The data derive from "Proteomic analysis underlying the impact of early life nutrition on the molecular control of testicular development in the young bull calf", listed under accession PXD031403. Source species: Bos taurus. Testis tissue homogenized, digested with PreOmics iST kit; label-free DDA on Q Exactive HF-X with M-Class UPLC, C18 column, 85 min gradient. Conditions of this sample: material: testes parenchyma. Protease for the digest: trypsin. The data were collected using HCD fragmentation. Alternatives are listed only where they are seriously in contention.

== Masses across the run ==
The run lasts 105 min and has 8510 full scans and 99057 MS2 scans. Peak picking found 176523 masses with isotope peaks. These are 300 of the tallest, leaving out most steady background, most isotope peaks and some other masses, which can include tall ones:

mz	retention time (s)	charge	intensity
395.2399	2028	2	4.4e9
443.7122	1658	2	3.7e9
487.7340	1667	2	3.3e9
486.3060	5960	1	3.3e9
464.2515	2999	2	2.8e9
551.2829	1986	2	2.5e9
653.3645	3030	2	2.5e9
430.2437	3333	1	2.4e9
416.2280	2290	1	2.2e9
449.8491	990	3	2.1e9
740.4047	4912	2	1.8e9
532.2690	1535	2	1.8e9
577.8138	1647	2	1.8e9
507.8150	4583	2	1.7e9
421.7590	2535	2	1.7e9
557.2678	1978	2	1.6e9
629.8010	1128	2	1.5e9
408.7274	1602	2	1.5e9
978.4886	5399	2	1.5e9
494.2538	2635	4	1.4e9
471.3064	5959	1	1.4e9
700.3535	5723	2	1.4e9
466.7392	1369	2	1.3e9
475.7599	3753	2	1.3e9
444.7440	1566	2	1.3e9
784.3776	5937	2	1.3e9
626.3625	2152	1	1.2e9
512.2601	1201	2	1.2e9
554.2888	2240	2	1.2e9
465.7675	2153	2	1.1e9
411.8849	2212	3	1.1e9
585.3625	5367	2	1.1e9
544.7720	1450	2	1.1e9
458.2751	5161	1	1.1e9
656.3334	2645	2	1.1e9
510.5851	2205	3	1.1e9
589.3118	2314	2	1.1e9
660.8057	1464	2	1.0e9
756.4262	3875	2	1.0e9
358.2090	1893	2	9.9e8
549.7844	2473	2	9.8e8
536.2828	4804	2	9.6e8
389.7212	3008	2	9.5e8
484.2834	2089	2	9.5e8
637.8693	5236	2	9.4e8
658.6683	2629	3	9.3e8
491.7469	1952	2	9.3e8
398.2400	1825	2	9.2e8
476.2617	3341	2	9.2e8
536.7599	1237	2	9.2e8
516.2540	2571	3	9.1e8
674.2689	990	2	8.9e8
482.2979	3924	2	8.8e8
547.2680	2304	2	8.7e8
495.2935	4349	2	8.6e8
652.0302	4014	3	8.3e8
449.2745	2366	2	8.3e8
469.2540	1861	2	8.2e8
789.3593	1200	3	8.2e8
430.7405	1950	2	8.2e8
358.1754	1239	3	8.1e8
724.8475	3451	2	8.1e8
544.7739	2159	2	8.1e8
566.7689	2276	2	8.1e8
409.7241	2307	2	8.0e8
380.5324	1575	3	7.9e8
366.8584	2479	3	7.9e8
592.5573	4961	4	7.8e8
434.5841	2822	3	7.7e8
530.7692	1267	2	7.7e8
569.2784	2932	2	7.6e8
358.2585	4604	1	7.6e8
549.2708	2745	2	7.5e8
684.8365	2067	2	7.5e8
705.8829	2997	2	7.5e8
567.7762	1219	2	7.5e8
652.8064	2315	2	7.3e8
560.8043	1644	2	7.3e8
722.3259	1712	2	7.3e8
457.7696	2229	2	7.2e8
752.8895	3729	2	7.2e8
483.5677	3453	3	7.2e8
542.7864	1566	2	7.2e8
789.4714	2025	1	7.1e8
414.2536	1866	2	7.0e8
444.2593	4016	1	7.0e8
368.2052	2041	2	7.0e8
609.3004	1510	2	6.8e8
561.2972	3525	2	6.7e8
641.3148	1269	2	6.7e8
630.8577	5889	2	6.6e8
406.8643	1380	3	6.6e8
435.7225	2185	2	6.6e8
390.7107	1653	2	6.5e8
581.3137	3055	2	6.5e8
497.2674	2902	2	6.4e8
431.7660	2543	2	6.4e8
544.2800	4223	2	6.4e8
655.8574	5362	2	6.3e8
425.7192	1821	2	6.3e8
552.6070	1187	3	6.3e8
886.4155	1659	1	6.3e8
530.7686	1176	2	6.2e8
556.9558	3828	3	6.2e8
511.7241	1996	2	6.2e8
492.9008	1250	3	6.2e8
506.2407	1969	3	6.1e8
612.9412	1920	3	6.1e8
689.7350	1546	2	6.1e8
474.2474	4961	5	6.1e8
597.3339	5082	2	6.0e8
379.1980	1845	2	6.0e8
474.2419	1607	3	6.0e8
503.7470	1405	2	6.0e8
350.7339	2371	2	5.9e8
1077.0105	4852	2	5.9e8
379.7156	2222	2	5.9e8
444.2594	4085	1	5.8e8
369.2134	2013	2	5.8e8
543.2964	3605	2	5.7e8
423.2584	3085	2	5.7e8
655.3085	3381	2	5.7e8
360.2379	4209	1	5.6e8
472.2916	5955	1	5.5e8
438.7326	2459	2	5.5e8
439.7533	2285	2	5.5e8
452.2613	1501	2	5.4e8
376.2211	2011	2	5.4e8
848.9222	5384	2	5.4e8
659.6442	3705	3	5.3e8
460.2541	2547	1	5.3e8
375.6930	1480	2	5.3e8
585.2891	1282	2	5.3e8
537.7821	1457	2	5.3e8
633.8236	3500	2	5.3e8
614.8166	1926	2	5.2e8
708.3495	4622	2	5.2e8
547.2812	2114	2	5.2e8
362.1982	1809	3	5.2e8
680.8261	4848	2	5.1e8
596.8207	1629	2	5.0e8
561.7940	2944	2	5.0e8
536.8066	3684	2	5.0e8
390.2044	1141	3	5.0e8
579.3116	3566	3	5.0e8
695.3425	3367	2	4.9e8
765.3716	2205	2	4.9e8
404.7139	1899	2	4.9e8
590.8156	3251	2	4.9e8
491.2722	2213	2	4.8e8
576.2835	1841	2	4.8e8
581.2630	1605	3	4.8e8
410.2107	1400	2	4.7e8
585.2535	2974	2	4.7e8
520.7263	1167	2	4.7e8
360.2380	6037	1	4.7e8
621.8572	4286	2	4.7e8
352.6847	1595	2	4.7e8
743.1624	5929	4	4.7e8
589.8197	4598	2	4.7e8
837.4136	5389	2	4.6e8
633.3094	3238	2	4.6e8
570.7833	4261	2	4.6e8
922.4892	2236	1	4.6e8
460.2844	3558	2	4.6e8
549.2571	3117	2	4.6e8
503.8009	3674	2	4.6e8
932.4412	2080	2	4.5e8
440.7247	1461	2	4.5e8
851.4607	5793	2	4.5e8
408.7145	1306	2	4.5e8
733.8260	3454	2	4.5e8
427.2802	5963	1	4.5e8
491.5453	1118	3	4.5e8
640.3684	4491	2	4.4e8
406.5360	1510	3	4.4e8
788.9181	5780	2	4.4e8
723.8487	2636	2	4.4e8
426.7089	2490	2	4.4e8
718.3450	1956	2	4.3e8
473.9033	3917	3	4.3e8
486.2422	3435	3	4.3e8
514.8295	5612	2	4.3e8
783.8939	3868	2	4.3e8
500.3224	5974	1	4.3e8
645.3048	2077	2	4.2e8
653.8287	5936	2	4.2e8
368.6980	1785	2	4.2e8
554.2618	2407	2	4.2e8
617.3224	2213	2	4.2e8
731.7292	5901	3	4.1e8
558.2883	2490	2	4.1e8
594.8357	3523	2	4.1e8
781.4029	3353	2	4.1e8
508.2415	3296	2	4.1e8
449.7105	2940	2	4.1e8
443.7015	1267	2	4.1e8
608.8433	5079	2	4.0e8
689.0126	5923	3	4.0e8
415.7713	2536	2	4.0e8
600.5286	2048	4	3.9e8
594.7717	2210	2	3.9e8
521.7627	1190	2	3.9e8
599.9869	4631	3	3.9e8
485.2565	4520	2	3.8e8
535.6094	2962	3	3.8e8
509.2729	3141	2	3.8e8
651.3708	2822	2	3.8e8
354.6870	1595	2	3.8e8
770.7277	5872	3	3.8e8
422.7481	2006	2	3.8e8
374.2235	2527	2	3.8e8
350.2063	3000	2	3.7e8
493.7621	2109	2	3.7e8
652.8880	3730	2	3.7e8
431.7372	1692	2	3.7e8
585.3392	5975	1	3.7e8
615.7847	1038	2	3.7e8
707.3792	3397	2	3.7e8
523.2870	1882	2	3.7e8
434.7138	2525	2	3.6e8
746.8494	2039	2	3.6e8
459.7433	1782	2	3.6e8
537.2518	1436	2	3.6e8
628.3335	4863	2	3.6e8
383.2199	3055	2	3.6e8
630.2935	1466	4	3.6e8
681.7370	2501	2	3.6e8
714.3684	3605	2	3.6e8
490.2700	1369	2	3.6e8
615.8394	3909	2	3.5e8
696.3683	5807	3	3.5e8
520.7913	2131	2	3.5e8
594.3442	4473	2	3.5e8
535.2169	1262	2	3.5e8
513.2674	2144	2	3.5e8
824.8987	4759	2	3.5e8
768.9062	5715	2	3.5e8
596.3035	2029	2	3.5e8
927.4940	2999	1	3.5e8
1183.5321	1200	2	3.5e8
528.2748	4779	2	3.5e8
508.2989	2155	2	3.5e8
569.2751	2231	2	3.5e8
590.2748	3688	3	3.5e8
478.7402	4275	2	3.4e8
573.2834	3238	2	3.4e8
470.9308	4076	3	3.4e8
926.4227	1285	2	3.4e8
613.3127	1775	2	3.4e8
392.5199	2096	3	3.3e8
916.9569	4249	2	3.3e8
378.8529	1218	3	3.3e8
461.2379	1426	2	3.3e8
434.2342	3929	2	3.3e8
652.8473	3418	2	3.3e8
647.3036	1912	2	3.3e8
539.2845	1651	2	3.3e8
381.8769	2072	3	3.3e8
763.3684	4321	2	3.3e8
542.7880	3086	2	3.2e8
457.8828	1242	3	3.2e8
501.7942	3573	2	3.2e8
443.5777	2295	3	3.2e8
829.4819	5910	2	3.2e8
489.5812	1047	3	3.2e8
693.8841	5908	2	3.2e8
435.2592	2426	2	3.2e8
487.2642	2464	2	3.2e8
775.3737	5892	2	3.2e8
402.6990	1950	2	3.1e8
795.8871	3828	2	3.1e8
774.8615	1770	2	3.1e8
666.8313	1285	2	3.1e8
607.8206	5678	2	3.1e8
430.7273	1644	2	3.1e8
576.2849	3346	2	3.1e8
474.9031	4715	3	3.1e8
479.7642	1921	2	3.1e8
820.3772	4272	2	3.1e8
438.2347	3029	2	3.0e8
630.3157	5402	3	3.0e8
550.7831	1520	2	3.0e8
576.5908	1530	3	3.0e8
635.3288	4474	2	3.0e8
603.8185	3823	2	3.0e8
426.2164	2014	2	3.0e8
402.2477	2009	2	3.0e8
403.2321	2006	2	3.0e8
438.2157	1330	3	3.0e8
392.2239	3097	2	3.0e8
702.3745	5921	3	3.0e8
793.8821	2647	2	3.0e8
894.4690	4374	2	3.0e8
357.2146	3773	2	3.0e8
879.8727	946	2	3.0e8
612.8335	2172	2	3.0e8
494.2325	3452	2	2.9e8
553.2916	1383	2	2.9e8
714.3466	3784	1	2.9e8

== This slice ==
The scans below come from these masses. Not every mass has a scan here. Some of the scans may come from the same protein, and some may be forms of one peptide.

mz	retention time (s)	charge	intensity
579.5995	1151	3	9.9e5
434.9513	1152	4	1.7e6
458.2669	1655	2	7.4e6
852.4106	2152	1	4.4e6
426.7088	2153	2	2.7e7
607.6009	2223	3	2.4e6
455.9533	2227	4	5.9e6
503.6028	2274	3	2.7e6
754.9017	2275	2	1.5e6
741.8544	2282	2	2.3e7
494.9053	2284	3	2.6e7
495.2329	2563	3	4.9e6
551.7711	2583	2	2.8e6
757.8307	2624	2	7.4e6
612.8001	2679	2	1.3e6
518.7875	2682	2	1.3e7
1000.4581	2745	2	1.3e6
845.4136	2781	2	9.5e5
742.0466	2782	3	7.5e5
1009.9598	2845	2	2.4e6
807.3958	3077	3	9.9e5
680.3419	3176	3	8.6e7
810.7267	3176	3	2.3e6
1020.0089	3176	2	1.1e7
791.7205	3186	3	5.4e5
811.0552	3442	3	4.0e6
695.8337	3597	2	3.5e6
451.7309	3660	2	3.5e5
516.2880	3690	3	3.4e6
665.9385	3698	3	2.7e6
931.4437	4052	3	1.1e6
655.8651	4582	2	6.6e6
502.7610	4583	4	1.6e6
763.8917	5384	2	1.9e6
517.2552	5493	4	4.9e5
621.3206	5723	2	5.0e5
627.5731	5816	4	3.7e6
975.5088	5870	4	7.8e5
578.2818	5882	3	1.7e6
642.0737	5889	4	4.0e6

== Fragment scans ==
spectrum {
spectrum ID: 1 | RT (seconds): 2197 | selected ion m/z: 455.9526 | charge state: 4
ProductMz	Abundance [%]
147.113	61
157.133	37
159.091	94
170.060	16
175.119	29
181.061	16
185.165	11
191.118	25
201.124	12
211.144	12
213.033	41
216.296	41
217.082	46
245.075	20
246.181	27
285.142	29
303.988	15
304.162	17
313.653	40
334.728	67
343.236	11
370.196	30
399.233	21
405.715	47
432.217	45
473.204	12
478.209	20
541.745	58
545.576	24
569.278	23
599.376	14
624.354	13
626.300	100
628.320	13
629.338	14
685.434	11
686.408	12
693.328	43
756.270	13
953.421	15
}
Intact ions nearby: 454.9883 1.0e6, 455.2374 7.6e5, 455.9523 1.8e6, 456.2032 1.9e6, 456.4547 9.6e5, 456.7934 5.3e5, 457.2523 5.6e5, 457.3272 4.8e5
Peaks accounted for: 175.119: y1; 304.162: y2; 432.217: y3; 569.278: y4; 285.142: y4++; 626.300: y5; 313.653: y5++; 370.196: y6++; 405.715: y7++; 245.075: b2; 541.745: y9-NH3++; 217.082: a2; 159.091: immonium W
Putative peptide: DECM(+15.99)VKWCAIGHQER - 85% or DECMVKW(+15.99)CAIGHQER - 15%
These differ only in where the modification sits.
Source protein: Serotransferrin (TF, Q29443)

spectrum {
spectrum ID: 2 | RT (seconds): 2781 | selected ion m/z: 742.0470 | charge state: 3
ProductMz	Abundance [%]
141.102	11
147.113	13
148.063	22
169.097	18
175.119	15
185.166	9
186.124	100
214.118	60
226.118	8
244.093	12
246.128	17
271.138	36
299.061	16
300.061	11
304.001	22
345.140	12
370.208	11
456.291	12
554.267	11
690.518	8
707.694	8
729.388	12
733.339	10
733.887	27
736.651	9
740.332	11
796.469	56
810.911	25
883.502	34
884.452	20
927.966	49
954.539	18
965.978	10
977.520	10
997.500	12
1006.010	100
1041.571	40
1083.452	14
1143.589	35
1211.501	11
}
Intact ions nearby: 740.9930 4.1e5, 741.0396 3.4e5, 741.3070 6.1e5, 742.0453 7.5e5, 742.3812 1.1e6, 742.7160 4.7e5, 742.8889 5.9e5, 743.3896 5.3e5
Peaks accounted for: 147.113: y1; 1143.589: y9; 729.388: y12++; 810.911: y13++; 884.452: y14++; 927.966: y15++; 1006.010: y17++; 214.118: b2; 271.138: b3; 370.208: b4; 997.500: y17-NH3++; 186.124: a2
Putative peptide: NVGVSFYADKPEVTQEQK(+57.02)K - 35%
Source protein: Alpha-1-acid glycoprotein (ORM1, Q3SZR3), if the peptide is right

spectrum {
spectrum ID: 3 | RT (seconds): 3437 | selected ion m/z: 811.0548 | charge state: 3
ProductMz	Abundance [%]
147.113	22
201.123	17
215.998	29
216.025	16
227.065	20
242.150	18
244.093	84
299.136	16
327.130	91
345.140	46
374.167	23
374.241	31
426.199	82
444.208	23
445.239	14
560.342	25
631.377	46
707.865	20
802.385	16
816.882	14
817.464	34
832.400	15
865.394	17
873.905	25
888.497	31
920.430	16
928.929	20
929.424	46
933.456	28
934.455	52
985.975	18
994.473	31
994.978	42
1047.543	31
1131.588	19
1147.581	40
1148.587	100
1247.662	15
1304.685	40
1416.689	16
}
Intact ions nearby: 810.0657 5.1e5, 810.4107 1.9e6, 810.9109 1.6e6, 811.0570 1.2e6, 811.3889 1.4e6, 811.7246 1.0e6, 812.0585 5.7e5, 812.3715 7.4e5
Peaks accounted for: 147.113: y1; 374.241: y3; 560.342: y4; 631.377: y5; 817.464: y6; 888.497: y7; 1131.588: y9; 1416.689: y12; 816.882: y14++; 873.905: y15++; 994.473: y17++; 244.093: b2; 345.140: b3; 444.208: b4; 865.394: y15-NH3++; 928.929: y16-H2O++; 929.424: y16-NH3++; 985.975: y17-NH3++; 227.065: b2-NH3; 327.130: b3-H2O; 426.199: b4-H2O; 201.123: internal-TV; 242.150: internal-IQ; 994.978: y17++ isotope
Putative peptide: DQTVIQNTDGNNNEAWAK(+58.01)NLK - 75%
Source protein: Serotransferrin (TF, Q29443), if the peptide is right

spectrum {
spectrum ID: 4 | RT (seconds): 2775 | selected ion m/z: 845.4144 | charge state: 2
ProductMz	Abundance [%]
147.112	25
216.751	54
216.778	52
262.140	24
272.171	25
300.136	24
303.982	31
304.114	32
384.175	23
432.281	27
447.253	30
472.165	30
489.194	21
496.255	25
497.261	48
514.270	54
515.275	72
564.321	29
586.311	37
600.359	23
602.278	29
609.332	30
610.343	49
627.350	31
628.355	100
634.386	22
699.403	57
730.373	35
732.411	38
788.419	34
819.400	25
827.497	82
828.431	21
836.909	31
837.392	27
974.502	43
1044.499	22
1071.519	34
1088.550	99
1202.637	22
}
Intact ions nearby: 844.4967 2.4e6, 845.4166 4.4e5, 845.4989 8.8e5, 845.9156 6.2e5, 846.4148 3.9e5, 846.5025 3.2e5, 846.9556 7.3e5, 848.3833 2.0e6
Peaks accounted for: 147.112: y1; 262.140: y2; 447.253: y3; 788.419: y6; 974.502: y7; 1088.550: y8; 304.114: b3; 489.194: b5; 602.278: b6; 1071.519: y8-NH3; 472.165: b5-NH3; 836.909: precursor-NH3++
Putative peptide: TSDANINWNNLK(+57.02)DK - 75%
Source protein: Serotransferrin (TF, Q29443), if the peptide is right

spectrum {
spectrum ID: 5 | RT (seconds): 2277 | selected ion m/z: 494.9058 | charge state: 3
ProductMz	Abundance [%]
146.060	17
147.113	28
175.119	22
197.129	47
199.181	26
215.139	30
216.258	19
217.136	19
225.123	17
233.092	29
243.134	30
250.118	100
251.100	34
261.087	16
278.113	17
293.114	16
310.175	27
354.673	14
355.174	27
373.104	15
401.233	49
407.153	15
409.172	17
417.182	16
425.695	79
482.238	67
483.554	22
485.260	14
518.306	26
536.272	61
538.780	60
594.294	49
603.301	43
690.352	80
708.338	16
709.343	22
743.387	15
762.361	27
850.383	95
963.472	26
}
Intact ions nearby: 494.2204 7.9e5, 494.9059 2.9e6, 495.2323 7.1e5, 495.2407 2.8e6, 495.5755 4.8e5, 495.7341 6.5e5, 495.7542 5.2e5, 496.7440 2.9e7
Peaks accounted for: 147.113: y1; 518.306: y4; 690.352: y6; 425.695: y7++; 963.472: y8; 482.238: y8++; 538.780: y9++; 603.301: y10++; 278.113: b2; 407.153: b3; 850.383: b7; 417.182: y7-NH3++; 594.294: y10-H2O++; 261.087: b2-NH3; 250.118: a2; 215.139: internal-EL-CO; 225.123: internal-EL-H2O; 243.134: internal-EL; 293.114: internal-YE
Putative peptide: NYELLC(+57.02)GDNTRK - 99%
Source protein: Serotransferrin (TF, Q29443)

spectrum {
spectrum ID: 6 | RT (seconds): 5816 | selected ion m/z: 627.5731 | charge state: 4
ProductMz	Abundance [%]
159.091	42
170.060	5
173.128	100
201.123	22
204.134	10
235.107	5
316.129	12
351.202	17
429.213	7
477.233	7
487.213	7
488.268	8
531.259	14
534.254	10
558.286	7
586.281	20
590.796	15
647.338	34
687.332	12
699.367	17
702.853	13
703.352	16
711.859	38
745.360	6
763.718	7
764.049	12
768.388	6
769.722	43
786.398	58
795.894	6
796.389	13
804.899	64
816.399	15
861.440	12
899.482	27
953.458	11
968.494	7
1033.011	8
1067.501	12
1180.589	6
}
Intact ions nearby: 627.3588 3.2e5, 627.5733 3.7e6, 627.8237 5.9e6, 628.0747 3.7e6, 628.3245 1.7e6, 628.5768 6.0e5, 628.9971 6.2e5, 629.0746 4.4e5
Peaks accounted for: 204.134: y2; 351.202: y3; 745.360: y6; 816.399: y7; 953.458: y8; 477.233: y8++; 1067.501: y9; 534.254: y9++; 1180.589: y10; 590.796: y10++; 647.338: y11++; 711.859: y12++; 804.899: y13++; 861.440: y14++; 968.494: y16++; 1033.011: y17++; 769.722: y20+++; 201.123: b2; 687.332: b7; 786.398: b8; 899.482: b9; 702.853: y12-H2O++; 703.352: y12-NH3++; 795.894: y13-H2O++; 796.389: y13-NH3++; 768.388: b8-H2O; 173.128: a2; 316.129: internal-WE; 429.213: internal-IWE; 159.091: immonium W
Putative peptide: TVGGKEDVIWELLNHAQEHFGK - 99%
Source protein: Serotransferrin (TF, Q29443)

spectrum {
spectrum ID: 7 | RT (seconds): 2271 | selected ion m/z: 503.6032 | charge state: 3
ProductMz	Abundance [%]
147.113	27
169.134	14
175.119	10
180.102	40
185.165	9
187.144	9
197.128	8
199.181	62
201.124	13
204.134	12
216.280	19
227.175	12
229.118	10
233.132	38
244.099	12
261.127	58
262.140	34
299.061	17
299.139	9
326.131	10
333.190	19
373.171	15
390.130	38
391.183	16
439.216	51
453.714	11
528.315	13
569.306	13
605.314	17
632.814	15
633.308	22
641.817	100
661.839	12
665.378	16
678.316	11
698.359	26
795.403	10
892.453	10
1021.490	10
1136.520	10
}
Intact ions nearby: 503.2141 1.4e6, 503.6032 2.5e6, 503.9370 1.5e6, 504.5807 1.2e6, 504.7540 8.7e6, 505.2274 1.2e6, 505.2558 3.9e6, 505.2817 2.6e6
Peaks accounted for: 147.113: y1; 262.140: y2; 391.183: y3; 605.314: y5; 641.817: y10++; 698.359: y11++; 227.175: b2; 373.171: y3-H2O; 632.814: y10-H2O++; 633.308: y10-NH3++; 199.181: a2
Putative peptide: LITREYQTIEDK - 98%
Source protein: Alpha-1-acid glycoprotein (ORM1, Q3SZR3)

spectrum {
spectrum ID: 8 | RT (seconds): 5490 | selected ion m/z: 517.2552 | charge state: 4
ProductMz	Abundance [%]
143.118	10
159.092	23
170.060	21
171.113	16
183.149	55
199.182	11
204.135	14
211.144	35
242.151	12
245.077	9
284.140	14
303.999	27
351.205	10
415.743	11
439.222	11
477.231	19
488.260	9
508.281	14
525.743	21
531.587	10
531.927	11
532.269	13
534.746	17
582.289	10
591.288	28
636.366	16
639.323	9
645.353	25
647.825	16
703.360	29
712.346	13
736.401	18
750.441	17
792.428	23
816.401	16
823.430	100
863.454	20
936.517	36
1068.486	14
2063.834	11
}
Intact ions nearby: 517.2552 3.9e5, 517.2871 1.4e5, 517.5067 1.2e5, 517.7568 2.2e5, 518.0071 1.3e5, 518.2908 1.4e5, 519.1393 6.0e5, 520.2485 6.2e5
Against scan 6, the neutral mass is about 441.27 Da lighter. Shared peaks include that scan's y2, y3, y7 and y8++.
Peaks accounted for: 204.135: y2; 351.205: y3; 488.260: y4; 816.401: y7; 477.231: y8++; 1068.486: y9; 534.746: y9++; 591.288: y10++; 647.825: y11++; 712.346: y12++; 245.077: b2; 525.743: y9-H2O++; 582.289: y10-H2O++; 639.323: y11-NH3++; 439.222: b4-H2O; 159.092: immonium W
Putative peptide: EDVIWELLN(+0.98)HAQEHFGK - 99%
Source protein: Serotransferrin (TF, Q29443)

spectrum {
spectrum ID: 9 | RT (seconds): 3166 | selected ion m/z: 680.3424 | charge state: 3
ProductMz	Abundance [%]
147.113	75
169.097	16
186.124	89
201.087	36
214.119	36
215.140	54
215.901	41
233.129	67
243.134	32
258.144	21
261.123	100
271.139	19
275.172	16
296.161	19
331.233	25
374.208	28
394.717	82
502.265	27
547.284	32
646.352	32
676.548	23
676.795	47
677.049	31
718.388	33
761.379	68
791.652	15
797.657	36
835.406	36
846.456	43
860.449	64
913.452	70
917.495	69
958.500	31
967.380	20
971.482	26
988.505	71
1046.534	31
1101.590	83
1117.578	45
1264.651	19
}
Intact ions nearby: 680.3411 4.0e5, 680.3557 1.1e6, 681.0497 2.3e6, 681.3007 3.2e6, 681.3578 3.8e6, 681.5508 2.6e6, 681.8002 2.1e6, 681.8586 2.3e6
Peaks accounted for: 147.113: y1; 275.172: y2; 835.406: y14++; 913.452: y16++; 214.119: b2; 271.139: b3; 258.144: y2-NH3; 186.124: a2
Putative peptide: NVGVSFYADKPEVTQEQK - 90%
Source protein: Alpha-1-acid glycoprotein (ORM1, Q3SZR3)
Looks chimeric with: ELAEAQEDTILK (2+, m/z 680.35): 243.134: b2; 846.456: y7; 917.495: y8; 1046.534: y9; 1117.578: y10

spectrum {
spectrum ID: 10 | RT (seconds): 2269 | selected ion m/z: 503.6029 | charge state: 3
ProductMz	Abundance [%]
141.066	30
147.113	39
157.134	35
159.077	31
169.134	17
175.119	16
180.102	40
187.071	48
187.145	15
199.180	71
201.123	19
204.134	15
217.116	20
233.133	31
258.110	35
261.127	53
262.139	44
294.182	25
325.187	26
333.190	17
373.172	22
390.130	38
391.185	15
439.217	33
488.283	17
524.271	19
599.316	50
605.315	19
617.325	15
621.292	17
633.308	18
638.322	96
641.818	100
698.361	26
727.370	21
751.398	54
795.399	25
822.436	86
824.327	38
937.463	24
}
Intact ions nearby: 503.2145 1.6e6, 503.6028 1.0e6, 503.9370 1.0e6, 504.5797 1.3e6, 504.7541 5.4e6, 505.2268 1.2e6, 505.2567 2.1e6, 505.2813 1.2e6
Same precursor as scan 7 and at about the same time. Shared peaks include scan 7's y1, y2, y3, y5, y10++ and y11++.
Peaks accounted for: 147.113: y1; 262.139: y2; 391.185: y3; 605.315: y5; 641.818: y10++; 698.361: y11++; 373.172: y3-H2O; 633.308: y10-NH3++; 199.180: a2
Putative peptide: LITREYQTIEDK - 98%
Source protein: Alpha-1-acid glycoprotein (ORM1, Q3SZR3)

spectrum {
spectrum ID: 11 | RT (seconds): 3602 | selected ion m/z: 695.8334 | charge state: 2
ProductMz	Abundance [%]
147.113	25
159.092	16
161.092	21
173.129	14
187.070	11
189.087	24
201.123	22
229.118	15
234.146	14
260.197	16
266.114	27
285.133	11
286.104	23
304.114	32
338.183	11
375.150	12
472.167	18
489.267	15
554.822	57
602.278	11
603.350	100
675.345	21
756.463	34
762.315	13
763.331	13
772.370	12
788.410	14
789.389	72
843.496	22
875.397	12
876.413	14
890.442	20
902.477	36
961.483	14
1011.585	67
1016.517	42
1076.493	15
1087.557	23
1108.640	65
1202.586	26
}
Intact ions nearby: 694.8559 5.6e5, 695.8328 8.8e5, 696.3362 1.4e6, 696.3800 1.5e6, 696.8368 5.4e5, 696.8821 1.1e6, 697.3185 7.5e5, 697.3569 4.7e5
Peaks accounted for: 147.113: y1; 260.197: y2; 489.267: y4; 675.345: y5; 789.389: y6; 902.477: y7; 1016.517: y8; 1087.557: y9; 1202.586: y10; 189.087: b2; 304.114: b3; 375.150: b4; 602.278: b6; 772.370: y6-NH3; 286.104: b3-H2O; 472.167: b5-NH3; 161.092: a2; 187.070: internal-DA; 201.123: internal-N(+0.98)L-CO; 229.118: internal-N(+0.98)L; 159.092: immonium W
Putative peptide: TSDANINWNN(+0.98)LK - 70% or TSDANINWN(+0.98)NLK - 30%
These differ only in where the modification sits.
Source protein: Serotransferrin (TF, Q29443)

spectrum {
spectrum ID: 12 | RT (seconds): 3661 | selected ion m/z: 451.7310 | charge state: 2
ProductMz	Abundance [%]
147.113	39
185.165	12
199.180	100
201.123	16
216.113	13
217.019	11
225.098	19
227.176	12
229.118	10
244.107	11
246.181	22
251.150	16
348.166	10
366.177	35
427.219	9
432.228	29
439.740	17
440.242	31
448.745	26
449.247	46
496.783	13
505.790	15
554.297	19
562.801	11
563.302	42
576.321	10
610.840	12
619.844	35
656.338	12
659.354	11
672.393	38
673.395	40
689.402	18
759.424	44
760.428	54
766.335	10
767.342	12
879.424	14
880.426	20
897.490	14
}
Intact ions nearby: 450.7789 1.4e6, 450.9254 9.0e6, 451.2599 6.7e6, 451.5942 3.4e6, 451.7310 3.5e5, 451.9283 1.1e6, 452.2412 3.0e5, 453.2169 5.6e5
Peaks accounted for: 147.113: y1; 432.228: y4; 659.354: y6; 244.107: b2; 216.113: a2
Putative peptide: GWNIPMGK - 35%
Source protein: a variant or close relative of Serotransferrin (TF, Q29443), if the peptide is right

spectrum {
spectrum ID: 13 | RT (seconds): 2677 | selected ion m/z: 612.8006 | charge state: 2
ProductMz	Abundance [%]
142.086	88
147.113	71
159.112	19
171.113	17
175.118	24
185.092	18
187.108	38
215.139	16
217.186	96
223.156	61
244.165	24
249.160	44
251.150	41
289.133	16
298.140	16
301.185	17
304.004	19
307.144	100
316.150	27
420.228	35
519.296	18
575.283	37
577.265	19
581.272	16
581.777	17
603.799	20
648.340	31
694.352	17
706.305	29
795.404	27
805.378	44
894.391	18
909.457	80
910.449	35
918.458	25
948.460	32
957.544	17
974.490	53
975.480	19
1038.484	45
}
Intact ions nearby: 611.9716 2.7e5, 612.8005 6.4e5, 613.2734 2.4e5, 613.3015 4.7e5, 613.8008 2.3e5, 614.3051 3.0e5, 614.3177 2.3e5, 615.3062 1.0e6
Peaks accounted for: 147.113: y1; 307.144: y2; 420.228: y3; 519.296: y4; 648.340: y5; 795.404: y6; 909.457: y7; 1038.484: y8; 316.150: b2; 577.265: b4; 289.133: b4++; 706.305: b5; 805.378: b6; 918.458: b7; 298.140: b2-H2O; 159.112: a1; 603.799: precursor-H2O++
Putative peptide: K(+58.01)ENFEVLC(+57.02)K - 75%
Source protein: Serotransferrin (TF, Q29443), if the peptide is right

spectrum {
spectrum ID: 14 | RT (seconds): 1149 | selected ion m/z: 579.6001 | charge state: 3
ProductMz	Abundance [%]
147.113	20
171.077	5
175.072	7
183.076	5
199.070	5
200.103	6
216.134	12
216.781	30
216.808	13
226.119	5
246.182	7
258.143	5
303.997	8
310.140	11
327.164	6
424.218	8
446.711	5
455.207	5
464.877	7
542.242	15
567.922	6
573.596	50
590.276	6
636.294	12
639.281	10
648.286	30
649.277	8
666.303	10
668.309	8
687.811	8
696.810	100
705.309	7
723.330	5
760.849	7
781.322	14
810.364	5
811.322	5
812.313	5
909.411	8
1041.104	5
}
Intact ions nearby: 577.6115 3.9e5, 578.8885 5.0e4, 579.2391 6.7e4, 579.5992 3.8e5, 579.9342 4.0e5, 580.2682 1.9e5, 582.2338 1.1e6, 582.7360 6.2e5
Peaks accounted for: 147.113: y1; 246.182: y2; 666.303: y5; 781.322: y6; 909.411: y7; 455.207: y7++; 542.242: y9++; 648.286: y11++; 696.810: y12++; 464.877: y12+++; 760.849: y13++; 649.277: y5-NH3; 639.281: y11-H2O++; 687.811: y12-H2O++; 199.070: b2-H2O; 327.164: b3-H2O; 424.218: b4-H2O; 636.294: b6-H2O; 723.330: b7-H2O; 810.364: b8-H2O; 573.596: precursor-H2O+++; 175.072: internal-SS; 216.134: internal-SK; 310.140: internal-PPD
Putative peptide: ESKPPDSSKDEC(+57.02)MVK - 99%
Source protein: Serotransferrin (TF, Q29443)

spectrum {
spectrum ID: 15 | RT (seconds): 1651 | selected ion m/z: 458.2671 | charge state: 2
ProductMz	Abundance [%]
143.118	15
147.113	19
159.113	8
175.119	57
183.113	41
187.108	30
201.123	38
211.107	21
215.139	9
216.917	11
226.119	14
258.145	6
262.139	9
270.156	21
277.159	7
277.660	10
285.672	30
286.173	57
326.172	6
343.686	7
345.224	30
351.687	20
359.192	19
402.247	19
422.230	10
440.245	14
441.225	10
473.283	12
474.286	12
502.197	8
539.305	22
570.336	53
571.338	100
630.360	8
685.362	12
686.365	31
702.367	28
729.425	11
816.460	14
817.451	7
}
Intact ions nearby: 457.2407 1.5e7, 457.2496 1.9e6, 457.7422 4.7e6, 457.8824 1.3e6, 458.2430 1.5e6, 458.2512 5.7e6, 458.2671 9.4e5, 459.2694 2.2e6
Peaks accounted for: 147.113: y1; 630.360: y5; 729.425: y6; 816.460: y7; 187.108: b2; 286.173: b3; 258.145: y2-NH3; 159.113: a2
Putative peptide: VSVNQLQK - 95%
Source protein: Receptor expression-enhancing protein 6 (REEP6, Q32LG5)

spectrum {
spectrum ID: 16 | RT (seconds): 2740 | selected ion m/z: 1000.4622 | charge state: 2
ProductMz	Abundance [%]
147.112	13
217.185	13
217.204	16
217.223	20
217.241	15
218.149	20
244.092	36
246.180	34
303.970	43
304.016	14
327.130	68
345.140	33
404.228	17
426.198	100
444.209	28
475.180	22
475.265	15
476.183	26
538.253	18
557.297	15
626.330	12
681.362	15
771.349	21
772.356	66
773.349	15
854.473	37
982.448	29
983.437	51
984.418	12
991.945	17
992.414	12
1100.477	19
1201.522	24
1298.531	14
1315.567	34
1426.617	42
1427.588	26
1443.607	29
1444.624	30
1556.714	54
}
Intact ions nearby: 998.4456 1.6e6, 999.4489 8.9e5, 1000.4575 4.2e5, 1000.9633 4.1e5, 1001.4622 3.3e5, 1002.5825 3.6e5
Peaks accounted for: 147.112: y1; 218.149: y2; 404.228: y3; 475.265: y4; 1100.477: y10; 1201.522: y11; 1315.567: y12; 1443.607: y13; 1556.714: y14; 244.092: b2; 345.140: b3; 444.209: b4; 557.297: b5; 1298.531: y12-NH3; 1426.617: y13-NH3; 327.130: b3-H2O; 426.198: b4-H2O; 991.945: precursor-NH3++
Putative peptide: DQTVIQNTDGNNNE(-18.01)AWAK - 45% or DQTVIQNTD(-18.01)GNNNEAWAK - 40%
These differ only in where the modification sits.
Source protein: Serotransferrin (TF, Q29443)

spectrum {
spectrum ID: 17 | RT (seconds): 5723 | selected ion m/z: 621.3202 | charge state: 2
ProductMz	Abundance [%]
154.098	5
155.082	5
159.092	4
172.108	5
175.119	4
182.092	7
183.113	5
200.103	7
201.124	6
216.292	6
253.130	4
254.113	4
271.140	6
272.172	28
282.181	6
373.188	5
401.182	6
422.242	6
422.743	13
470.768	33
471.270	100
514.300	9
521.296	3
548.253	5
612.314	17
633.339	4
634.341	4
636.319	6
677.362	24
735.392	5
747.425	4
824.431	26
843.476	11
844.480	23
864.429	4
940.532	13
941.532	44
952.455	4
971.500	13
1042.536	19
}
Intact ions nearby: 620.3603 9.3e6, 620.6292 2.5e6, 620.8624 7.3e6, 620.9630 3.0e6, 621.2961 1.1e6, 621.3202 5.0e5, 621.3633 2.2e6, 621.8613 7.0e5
Peaks accounted for: 175.119: y1; 272.172: y2; 514.300: y4; 677.362: y5; 824.431: y6; 971.500: y7; 1042.536: y8; 200.103: b2; 271.140: b3; 182.092: b2-H2O; 253.130: b3-H2O; 254.113: b3-NH3; 401.182: b4-NH3; 548.253: b5-NH3; 952.455: b8-H2O; 172.108: a2; 612.314: precursor-H2O++
Putative peptide: QAAFFYLEPR - 99%
Source protein: Alpha-1-acid glycoprotein (ORM1, Q3SZR3)

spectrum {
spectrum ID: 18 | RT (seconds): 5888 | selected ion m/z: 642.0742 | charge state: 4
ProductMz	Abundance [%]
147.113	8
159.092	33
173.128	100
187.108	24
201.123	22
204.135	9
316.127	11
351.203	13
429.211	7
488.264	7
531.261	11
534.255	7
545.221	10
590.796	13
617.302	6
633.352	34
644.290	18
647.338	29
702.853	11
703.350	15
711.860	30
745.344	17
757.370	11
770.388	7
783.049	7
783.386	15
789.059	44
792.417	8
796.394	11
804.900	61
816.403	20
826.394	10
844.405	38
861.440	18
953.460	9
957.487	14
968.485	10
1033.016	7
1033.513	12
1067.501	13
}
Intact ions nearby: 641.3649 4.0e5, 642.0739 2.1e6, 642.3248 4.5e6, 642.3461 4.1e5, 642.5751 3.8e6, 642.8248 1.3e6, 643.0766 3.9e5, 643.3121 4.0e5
Against scan 6, the neutral mass is about 58.00 Da heavier. Shared peaks include that scan's y9++, y10++, y11++, y12++, y13++, y14++, y16++ and y17++. Moved by the same mass, divided by the ion's charge: that scan's b7 to 745.344, b8 to 844.405, b9 to 957.487, y20+++ to 789.059.
Peaks accounted for: 147.113: y1; 204.135: y2; 351.203: y3; 488.264: y4; 617.302: y5; 816.403: y7; 953.460: y8; 1067.501: y9; 534.255: y9++; 590.796: y10++; 647.338: y11++; 711.860: y12++; 804.900: y13++; 861.440: y14++; 968.485: y16++; 1033.016: y17++; 789.059: y20+++; 201.123: b2; 745.344: b7; 844.405: b8; 957.487: b9; 187.108: y2-NH3; 702.853: y12-H2O++; 703.350: y12-NH3++; 796.394: y13-NH3++; 826.394: b8-H2O; 173.128: a2; 316.127: internal-WE; 429.211: internal-IWE; 159.092: immonium W; 1033.513: y17++ isotope
Putative peptide: TVGGK(+58.01)EDVIWELLNHAQEHFGK - 70%
Source protein: Serotransferrin (TF, Q29443), if the peptide is right

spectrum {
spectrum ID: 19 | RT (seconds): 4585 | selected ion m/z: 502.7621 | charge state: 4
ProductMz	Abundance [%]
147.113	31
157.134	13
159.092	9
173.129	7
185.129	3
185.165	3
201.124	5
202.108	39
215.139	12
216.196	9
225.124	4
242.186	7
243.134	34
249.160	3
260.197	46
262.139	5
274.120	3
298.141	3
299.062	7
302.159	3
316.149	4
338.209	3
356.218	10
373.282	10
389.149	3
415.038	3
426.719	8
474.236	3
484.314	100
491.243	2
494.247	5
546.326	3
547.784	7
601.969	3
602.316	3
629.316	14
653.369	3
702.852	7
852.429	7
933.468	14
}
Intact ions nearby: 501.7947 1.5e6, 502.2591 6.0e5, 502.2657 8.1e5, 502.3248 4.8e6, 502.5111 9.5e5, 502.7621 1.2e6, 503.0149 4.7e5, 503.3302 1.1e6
Peaks accounted for: 147.113: y1; 262.139: y2; 852.429: y7; 426.719: y7++; 491.243: y8++; 547.784: y9++; 629.316: y10++; 702.852: y11++; 185.129: b2; 157.134: a2; 494.247: internal-RHAE
Putative peptide: AIQAAFFYLEPRHAEDK picked at isotope +2 - 99%
Source protein: Alpha-1-acid glycoprotein (ORM1, Q3SZR3)

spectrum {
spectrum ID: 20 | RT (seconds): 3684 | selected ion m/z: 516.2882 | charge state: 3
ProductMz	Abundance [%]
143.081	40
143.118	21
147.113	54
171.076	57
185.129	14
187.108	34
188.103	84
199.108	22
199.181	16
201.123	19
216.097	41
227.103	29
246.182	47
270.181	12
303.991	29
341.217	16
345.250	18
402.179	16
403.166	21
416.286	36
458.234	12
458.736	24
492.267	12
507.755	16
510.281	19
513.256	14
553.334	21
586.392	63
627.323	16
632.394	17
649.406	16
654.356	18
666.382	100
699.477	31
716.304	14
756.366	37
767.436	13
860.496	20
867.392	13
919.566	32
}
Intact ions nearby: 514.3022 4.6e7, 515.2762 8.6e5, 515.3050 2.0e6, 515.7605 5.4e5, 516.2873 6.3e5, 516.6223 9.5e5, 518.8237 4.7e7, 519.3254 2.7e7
Peaks accounted for: 147.113: y1; 246.182: y2; 345.250: y3; 416.286: y4; 586.392: y6; 699.477: y7; 919.566: y9; 553.334: y10++; 666.382: y12++; 216.097: b2; 507.755: b9-H2O++; 188.103: a2; 510.281: precursor-H2O+++; 185.129: internal-LA; 199.108: internal-TP; 227.103: internal-PE; 270.181: internal-VAV; 341.217: internal-AVAV
Putative peptide: NTPEK(+58.01)GYLAVAVVK - 75%
Source protein: Serotransferrin (TF, Q29443), if the peptide is right

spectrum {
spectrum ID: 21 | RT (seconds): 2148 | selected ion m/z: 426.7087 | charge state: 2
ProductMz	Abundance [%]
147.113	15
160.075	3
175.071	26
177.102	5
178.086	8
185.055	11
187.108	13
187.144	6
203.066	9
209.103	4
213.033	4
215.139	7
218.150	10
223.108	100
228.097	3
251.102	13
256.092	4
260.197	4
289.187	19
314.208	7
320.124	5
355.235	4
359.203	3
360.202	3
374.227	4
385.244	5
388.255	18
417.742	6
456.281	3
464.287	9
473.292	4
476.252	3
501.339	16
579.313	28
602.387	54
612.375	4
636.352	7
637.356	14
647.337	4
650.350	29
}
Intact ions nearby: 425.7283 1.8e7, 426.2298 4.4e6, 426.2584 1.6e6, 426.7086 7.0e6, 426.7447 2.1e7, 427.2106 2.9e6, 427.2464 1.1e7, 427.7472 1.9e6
Peaks accounted for: 147.113: y1; 260.197: y2; 464.287: y4; 579.313: y5; 650.350: y6; 203.066: b2; 185.055: b2-H2O; 256.092: b3-H2O; 175.071: a2; 320.124: internal-DGF
Putative peptide: DSADGFLK - 99%
Source protein: Serotransferrin (TF, Q29443)
Looks chimeric with: SYTLVAAK (2+, m/z 426.74): 218.150: y2; 251.102: b2; 289.187: y3; 388.255: y4; 501.339: y5; 602.387: y6

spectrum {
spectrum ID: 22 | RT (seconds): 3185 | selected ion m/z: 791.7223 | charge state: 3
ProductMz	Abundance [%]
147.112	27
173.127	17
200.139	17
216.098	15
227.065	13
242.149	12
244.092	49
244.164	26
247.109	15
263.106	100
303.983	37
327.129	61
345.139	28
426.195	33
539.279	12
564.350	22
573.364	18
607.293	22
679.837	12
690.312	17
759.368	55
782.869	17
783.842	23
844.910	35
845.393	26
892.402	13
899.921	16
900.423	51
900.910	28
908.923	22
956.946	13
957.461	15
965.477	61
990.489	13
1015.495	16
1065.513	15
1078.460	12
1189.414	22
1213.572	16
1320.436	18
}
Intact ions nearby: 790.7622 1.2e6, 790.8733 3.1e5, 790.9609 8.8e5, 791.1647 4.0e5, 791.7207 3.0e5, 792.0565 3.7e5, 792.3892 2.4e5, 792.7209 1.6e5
Peaks accounted for: 147.112: y1; 573.364: y5; 679.837: y12++; 844.910: y15++; 908.923: y16++; 965.477: y17++; 1065.513: y19++; 244.092: b2; 345.139: b3; 899.921: y16-H2O++; 900.423: y16-NH3++; 956.946: y17-NH3++; 227.065: b2-NH3; 327.129: b3-H2O; 426.195: b4-H2O; 539.279: b5-H2O; 216.098: a2; 200.139: internal-AK; 242.149: internal-IQ
Putative peptide: DQTVIQNTDGNNNEAWAKNLK - 90%
Source protein: Serotransferrin (TF, Q29443)

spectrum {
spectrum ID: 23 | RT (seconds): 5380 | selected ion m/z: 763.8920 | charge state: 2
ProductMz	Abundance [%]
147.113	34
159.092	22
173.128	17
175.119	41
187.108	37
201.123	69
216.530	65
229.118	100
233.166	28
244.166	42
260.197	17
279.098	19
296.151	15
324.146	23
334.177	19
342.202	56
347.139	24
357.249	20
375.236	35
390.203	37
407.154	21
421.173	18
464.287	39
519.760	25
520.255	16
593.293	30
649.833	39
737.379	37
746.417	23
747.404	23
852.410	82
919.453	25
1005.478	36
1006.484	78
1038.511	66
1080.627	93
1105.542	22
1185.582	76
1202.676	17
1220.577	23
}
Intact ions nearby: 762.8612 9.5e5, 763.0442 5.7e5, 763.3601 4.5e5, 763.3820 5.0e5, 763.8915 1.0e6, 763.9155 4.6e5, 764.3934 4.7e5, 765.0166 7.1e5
Relative to scan 21, the neutral mass is about 674.37 Da heavier. The peaks in common include scan 21's y1, y2 and y4.
Peaks accounted for: 147.113: y1; 260.197: y2; 464.287: y4; 737.379: y7; 852.410: y8; 1038.511: y9; 519.760: y9++; 1185.582: y10; 593.293: y10++; 649.833: y11++; 229.118: b2; 342.202: b3; 201.123: a2; 334.177: internal-FK(+58.01)
Putative peptide: DLLFK(+58.01)DSADGFLK - 75%
Source protein: Serotransferrin (TF, Q29443), if the peptide is right

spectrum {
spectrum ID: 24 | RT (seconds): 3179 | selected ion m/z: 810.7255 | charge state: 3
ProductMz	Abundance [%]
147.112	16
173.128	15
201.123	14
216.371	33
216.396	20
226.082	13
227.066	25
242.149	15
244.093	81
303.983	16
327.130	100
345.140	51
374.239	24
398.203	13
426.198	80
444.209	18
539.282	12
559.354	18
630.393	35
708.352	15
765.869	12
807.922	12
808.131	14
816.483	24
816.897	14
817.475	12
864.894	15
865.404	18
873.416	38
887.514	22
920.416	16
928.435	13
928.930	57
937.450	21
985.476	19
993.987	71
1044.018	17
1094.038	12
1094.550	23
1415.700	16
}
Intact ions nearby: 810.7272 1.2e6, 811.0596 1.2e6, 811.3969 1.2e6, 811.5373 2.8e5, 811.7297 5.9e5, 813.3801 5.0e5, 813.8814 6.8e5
Relative to scan 22, this peptide measures about 57.01 Da heavier. The peaks in common include scan 22's b2, b3 and y1. Shifted by that mass, divided by the ion's charge: scan 22's y12++ to 708.352, y15++ to 873.416, y16++ to 937.450, y17++ to 993.987, y19++ to 1094.038.
Peaks accounted for: 147.112: y1; 374.239: y3; 559.354: y4; 630.393: y5; 816.483: y6; 887.514: y7; 1415.700: y12; 708.352: y12++; 765.869: y13++; 873.416: y15++; 937.450: y16++; 993.987: y17++; 1094.038: y19++; 244.093: b2; 345.140: b3; 444.209: b4; 864.894: y15-NH3++; 928.435: y16-H2O++; 928.930: y16-NH3++; 985.476: y17-NH3++; 226.082: b2-H2O; 227.066: b2-NH3; 327.130: b3-H2O; 426.198: b4-H2O; 539.282: b5-H2O; 173.128: internal-TV-CO; 201.123: internal-TV; 242.149: internal-IQ; 865.404: y15-NH3++ isotope
Putative peptide: DQTVIQNTDGNNNEAWAK(+57.02)NLK - 90%
Source protein: Serotransferrin (TF, Q29443)

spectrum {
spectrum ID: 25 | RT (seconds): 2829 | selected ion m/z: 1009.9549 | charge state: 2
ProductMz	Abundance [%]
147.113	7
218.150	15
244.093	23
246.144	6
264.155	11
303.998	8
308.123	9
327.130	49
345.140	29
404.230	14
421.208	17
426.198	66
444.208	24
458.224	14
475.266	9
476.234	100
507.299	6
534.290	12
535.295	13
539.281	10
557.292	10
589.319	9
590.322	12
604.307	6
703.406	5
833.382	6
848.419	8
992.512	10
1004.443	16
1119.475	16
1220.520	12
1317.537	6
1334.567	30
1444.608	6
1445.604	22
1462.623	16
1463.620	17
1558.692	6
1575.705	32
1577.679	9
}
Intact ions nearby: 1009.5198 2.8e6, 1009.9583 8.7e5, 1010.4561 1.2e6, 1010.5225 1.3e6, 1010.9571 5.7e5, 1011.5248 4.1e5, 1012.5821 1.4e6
Against scan 22, the neutral mass is about 354.25 Da lighter. The peaks in common include scan 22's b2, b3 and y1.
Peaks accounted for: 147.113: y1; 218.150: y2; 404.230: y3; 475.266: y4; 604.307: y5; 833.382: y7; 1004.443: y9; 1119.475: y10; 1220.520: y11; 1334.567: y12; 1462.623: y13; 1575.705: y14; 244.093: b2; 345.140: b3; 444.208: b4; 557.292: b5; 1317.537: y12-NH3; 1444.608: y13-H2O; 1445.604: y13-NH3; 1558.692: y14-NH3; 327.130: b3-H2O; 426.198: b4-H2O; 539.281: b5-H2O; 1463.620: y13 isotope
Putative peptide: DQTVIQNTDGNNN(+0.98)EAWAK - 65% or DQTVIQNTDGNN(+0.98)NEAWAK - 30%
These differ only in where the modification sits.
Source protein: Serotransferrin (TF, Q29443)

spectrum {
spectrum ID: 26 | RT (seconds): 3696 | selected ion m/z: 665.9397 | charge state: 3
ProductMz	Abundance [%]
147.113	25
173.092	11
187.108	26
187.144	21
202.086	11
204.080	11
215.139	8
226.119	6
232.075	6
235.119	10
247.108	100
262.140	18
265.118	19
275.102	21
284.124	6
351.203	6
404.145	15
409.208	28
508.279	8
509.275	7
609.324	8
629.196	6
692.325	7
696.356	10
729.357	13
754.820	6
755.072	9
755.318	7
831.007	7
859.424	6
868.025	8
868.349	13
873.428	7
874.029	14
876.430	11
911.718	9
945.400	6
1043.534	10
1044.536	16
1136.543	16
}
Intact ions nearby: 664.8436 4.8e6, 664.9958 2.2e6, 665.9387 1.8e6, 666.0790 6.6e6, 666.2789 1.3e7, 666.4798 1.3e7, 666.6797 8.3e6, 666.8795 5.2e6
Peaks accounted for: 147.113: y1; 509.275: y5; 729.357: y7; 876.430: y8; 1136.543: y10; 232.075: b2; 204.080: a2
Putative peptide: C(+57.02)AC(+57.02)SN(+0.98)HEPYFGYSGAFK - 80%
Source protein: Serotransferrin (TF, Q29443), if the peptide is right

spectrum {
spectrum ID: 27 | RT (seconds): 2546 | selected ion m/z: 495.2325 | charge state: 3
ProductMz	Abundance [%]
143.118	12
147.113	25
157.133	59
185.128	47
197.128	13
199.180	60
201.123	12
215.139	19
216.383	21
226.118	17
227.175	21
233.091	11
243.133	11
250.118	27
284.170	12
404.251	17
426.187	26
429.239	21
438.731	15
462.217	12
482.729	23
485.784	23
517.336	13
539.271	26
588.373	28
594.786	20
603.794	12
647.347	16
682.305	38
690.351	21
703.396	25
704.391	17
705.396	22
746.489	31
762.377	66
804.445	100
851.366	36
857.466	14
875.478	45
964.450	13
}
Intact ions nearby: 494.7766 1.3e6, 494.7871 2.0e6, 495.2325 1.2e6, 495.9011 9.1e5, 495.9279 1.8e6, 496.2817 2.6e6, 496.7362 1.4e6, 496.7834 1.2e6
Peaks accounted for: 147.113: y1; 851.366: y7; 426.187: y7++; 964.450: y8; 482.729: y8++; 539.271: y9++; 603.794: y10++; 594.786: y10-H2O++; 250.118: a2
Putative peptide: NYELLC(+57.02)GDN(+0.98)TRK - 40%
Source protein: Serotransferrin (TF, Q29443), if the peptide is right

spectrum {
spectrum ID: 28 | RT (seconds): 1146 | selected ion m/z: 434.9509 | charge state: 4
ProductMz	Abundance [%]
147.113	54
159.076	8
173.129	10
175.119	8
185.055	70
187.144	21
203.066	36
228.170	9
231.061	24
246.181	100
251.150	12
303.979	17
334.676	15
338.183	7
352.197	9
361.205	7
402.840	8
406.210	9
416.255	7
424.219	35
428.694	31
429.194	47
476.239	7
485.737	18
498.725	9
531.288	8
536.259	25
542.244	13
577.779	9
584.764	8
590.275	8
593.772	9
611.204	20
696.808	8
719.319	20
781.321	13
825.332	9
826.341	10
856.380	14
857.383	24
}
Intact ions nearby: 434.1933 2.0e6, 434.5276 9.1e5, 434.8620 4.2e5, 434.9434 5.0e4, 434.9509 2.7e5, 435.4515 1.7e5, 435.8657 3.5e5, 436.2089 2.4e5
Same neutral mass as scan 14, at another charge and at about the same time. Shared peaks include that scan's y1, y2, y6, y9++ and y12++.
Peaks accounted for: 147.113: y1; 246.181: y2; 781.321: y6; 498.725: y8++; 542.244: y9++; 696.808: y12++; 228.170: y2-H2O; 424.219: b4-H2O
Putative peptide: ESKPPDSSKDEC(+57.02)MVK - 99%
Source protein: Serotransferrin (TF, Q29443)

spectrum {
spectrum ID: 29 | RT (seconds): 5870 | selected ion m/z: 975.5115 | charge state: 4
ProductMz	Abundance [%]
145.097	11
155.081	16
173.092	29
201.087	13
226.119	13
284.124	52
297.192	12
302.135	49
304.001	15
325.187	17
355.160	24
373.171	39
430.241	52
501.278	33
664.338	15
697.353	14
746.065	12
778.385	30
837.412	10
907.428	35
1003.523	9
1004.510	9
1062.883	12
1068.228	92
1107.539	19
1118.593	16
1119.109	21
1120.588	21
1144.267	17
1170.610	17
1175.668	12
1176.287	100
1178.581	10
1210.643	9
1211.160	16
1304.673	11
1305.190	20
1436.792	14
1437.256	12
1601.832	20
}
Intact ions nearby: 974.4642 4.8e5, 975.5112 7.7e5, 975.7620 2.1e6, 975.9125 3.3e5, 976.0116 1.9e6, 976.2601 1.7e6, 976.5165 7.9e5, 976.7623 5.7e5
Peaks accounted for: 430.241: y4; 501.278: y5; 664.338: y6; 778.385: y7; 907.428: y8; 1107.539: y10; 1178.581: y11; 1003.523: y27+++; 1601.832: y29++; 1068.228: y29+++; 1176.287: y33+++; 173.092: b2; 302.135: b3; 373.171: b4; 697.353: b8; 1304.673: b25++; 155.081: b2-H2O; 284.124: b3-H2O; 355.160: b4-H2O; 145.097: a2; 201.087: internal-EA; 226.119: internal-PQ; 325.187: internal-LPN
Putative peptide: ATEAPAGVPPHPQDLEFTRLPNGLVIASLENYAPASR - 90%
Source protein: Cytochrome b-c1 complex subunit 2, mitochondrial (UQCRC2, P23004)

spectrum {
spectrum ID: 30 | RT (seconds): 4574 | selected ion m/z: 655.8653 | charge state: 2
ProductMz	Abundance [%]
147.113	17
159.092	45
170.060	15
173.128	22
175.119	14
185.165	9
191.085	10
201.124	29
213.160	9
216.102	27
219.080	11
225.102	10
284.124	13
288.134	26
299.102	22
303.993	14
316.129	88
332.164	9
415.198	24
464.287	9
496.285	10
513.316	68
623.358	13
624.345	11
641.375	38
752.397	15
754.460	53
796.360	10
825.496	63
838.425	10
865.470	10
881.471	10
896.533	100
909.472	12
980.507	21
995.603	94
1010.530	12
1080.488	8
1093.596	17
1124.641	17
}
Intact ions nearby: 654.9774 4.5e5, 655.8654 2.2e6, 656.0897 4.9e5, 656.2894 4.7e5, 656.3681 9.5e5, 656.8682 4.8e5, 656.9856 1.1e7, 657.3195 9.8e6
Peaks accounted for: 175.119: y1; 513.316: y4; 641.375: y5; 754.460: y6; 825.496: y7; 896.533: y8; 995.603: y9; 1124.641: y10; 316.129: b2; 415.198: b3; 496.285: y4-NH3; 624.345: y5-NH3; 288.134: a2; 159.092: immonium W
Putative peptide: WEVAALQPQLR - 99%
Source protein: Cytochrome b-c1 complex subunit 2, mitochondrial (UQCRC2, P23004)

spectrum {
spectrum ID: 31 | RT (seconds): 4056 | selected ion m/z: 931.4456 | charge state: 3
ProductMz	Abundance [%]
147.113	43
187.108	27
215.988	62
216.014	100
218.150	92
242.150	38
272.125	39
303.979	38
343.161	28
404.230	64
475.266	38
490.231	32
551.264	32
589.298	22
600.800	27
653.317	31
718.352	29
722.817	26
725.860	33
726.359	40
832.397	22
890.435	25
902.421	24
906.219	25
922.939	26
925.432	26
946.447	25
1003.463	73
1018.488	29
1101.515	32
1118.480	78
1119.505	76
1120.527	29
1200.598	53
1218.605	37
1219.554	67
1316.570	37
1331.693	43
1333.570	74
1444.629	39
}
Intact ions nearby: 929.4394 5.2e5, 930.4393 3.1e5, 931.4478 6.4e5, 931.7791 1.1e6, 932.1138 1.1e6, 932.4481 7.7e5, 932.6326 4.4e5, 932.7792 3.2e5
Peaks accounted for: 147.113: y1; 218.150: y2; 404.230: y3; 475.266: y4; 718.352: y6; 832.397: y7; 946.447: y8; 1003.463: y9; 1118.480: y10; 1219.554: y11; 1333.570: y12; 272.125: b3; 343.161: b4; 490.231: b5; 589.298: b6; 890.435: b8; 1018.488: b9; 1218.605: b11; 1331.693: b12; 1316.570: y12-NH3; 1444.629: y13-NH3; 722.817: y13-NH3++; 1101.515: b10-H2O; 551.264: b10-H2O++; 1200.598: b11-H2O; 600.800: b11-H2O++; 925.432: precursor-H2O+++; 242.150: internal-IQ
Putative peptide: GDVAFVK(+58.01)DQTVIQNTDGNNNEAWAK - 75%
Source protein: Serotransferrin (TF, Q29443), if the peptide is right

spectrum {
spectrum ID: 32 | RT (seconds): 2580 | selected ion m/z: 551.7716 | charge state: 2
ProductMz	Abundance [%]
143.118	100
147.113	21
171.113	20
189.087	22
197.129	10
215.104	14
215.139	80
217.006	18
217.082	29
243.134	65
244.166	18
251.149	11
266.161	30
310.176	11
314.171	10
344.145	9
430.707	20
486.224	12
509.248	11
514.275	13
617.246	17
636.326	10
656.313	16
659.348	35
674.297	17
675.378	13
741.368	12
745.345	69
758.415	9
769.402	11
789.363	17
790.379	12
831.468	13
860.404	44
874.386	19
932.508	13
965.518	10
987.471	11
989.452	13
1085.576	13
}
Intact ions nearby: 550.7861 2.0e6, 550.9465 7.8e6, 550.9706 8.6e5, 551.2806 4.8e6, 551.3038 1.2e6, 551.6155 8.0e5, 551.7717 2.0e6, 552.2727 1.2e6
Peaks accounted for: 244.166: y2; 789.363: y6; 860.404: y7; 430.707: y7++; 989.452: y8; 243.134: b2; 314.171: b3; 987.471: b8; 486.224: y8-H2O++; 215.139: a2; 514.275: internal-TFHK
Putative peptide: LEAC(+57.02)TFHKP - 99%
Source protein: Serotransferrin (TF, Q29443)

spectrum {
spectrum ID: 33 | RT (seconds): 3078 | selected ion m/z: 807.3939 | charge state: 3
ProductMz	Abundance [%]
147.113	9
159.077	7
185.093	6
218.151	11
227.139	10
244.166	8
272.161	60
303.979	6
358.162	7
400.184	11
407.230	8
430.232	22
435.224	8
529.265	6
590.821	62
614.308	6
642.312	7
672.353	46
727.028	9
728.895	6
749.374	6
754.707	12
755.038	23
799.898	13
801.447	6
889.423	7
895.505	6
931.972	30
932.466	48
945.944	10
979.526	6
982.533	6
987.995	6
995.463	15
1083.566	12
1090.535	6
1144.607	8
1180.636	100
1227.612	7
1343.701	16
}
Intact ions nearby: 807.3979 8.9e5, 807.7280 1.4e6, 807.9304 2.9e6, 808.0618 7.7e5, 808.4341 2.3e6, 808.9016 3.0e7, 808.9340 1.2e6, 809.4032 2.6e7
Peaks accounted for: 147.113: y1; 979.526: y8; 931.972: y17++; 754.707: y21+++; 159.077: b2; 1090.535: y9-H2O; 755.038: y21+++ isotope; 932.466: y17++ isotope
Putative peptide: SAPSSQPSANGVQTEGLDYDRLK - 60%
Source protein: Protein enabled homolog (ENAH, F1N214), if the peptide is right

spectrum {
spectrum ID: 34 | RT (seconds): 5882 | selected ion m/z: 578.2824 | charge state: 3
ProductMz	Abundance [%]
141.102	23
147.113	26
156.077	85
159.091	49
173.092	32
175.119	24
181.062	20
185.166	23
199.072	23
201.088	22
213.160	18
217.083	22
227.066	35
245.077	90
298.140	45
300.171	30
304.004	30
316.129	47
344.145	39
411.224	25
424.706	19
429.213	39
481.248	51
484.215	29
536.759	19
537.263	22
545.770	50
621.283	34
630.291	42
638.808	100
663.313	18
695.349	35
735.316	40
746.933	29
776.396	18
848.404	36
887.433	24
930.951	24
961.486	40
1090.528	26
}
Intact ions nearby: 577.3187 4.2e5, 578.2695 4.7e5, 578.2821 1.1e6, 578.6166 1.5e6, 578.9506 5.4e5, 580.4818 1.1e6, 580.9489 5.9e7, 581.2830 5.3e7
Against scan 8, the neutral mass is about 333.17 Da lighter. The peaks in common include scan 8's b2. Moved by the same mass, divided by the ion's charge: scan 8's y9 to 735.316 (y6 here), y10++ to 424.706 (y7++ here), y11++ to 481.248 (y8++ here), y12++ to 545.770 (y9++ here).
Peaks accounted for: 156.077: y1; 484.215: y4; 735.316: y6; 848.404: y7; 424.706: y7++; 961.486: y8; 481.248: y8++; 1090.528: y9; 545.770: y9++; 638.808: y10++; 695.349: y11++; 245.077: b2; 344.145: b3; 536.759: y9-H2O++; 630.291: y10-NH3++; 227.066: b2-H2O; 217.083: a2; 185.166: internal-VI-CO; 213.160: internal-VI; 300.171: internal-IW; 316.129: internal-WE; 429.213: internal-IWE; 159.091: immonium W; 537.263: y9-H2O++ isotope
Putative peptide: EDVIWELLNHAQEH - 99%
Source protein: Serotransferrin (TF, Q29443)

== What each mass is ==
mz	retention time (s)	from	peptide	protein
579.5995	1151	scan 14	ESKPPDSSKDEC(+57.02)MVK	TF
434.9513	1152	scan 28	ESKPPDSSKDEC(+57.02)MVK	TF
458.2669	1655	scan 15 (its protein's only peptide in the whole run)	VSVNQLQK	REEP6 (rests on one peptide)
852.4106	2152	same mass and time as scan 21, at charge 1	DSADGFLK	TF
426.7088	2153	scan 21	DSADGFLK	TF
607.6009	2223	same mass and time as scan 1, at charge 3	DECM(+15.99)VKWCAIGHQER (site uncertain)	TF
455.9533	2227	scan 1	DECM(+15.99)VKWCAIGHQER (site uncertain)	TF
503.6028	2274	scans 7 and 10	LITREYQTIEDK	ORM1
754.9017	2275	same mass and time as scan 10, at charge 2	LITREYQTIEDK	ORM1
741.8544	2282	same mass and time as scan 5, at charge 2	NYELLC(+57.02)GDNTRK	TF
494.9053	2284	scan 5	NYELLC(+57.02)GDNTRK	TF
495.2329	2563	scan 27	NYELLC(+57.02)GDN(+0.98)TRK (only a guess)	TF, if the peptide is right
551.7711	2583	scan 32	LEAC(+57.02)TFHKP	TF
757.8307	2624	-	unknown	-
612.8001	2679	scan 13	K(+58.01)ENFEVLC(+57.02)K (uncertain)	TF, if the peptide is right
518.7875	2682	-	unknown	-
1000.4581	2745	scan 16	DQTVIQNTDGNNNE(-18.01)AWAK (site uncertain)	TF
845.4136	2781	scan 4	TSDANINWNNLK(+57.02)DK (uncertain)	TF, if the peptide is right
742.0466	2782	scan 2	NVGVSFYADKPEVTQEQK(+57.02)K (only a guess)	ORM1, if the peptide is right
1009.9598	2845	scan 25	DQTVIQNTDGNNN(+0.98)EAWAK (site uncertain)	TF
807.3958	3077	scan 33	SAPSSQPSANGVQTEGLDYDRLK (uncertain)	ENAH, if the peptide is right
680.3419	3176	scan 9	NVGVSFYADKPEVTQEQK	ORM1
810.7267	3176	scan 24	DQTVIQNTDGNNNEAWAK(+57.02)NLK	TF
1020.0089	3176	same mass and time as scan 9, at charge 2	NVGVSFYADKPEVTQEQK	ORM1
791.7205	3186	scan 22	DQTVIQNTDGNNNEAWAKNLK	TF
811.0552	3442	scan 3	DQTVIQNTDGNNNEAWAK(+58.01)NLK (uncertain)	TF, if the peptide is right
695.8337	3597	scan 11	TSDANINWNN(+0.98)LK (site uncertain)	TF
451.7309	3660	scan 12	GWNIPMGK (only a guess)	a variant or close relative of TF, if the peptide is right
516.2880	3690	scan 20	NTPEK(+58.01)GYLAVAVVK (uncertain)	TF, if the peptide is right
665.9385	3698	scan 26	C(+57.02)AC(+57.02)SN(+0.98)HEPYFGYSGAFK (uncertain)	TF, if the peptide is right
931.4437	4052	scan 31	GDVAFVK(+58.01)DQTVIQNTDGNNNEAWAK (uncertain)	TF, if the peptide is right
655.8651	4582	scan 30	WEVAALQPQLR	UQCRC2
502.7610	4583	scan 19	AIQAAFFYLEPRHAEDK picked at isotope +2	ORM1
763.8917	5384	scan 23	DLLFK(+58.01)DSADGFLK (uncertain)	TF, if the peptide is right
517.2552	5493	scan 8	EDVIWELLN(+0.98)HAQEHFGK	TF
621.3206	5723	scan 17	QAAFFYLEPR	ORM1
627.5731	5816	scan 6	TVGGKEDVIWELLNHAQEHFGK	TF
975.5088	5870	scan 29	ATEAPAGVPPHPQDLEFTRLPNGLVIASLENYAPASR	UQCRC2
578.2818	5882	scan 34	EDVIWELLNHAQEH	TF
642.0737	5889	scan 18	TVGGK(+58.01)EDVIWELLNHAQEHFGK (uncertain)	TF, if the peptide is right

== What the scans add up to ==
- Scans 1, 5, 6, 8, 11, 14, 16, 21, 22, 24, 25, 28, 32 and 34: 11 peptides of Serotransferrin (TF, Q29443). These scans cover residues 245-256, 278-299, 320-327, 351-374, 457-468, 561-581 and 696-704 of its 704 residues. Scans 3, 4, 12, 13, 18, 20, 23, 26, 27 and 31 may belong here too.
- Scans 7, 9, 10, 17 and 19: 4 peptides of Alpha-1-acid glycoprotein (ORM1, Q3SZR3). These scans cover residues 62-90 and 140-157 of its 202 residues. Scan 2 may belong here too.
- Scans 29 and 30: 2 peptides of Cytochrome b-c1 complex subunit 2, mitochondrial (UQCRC2, P23004). These scans cover residues 24-60 and 149-159 of its 453 residues.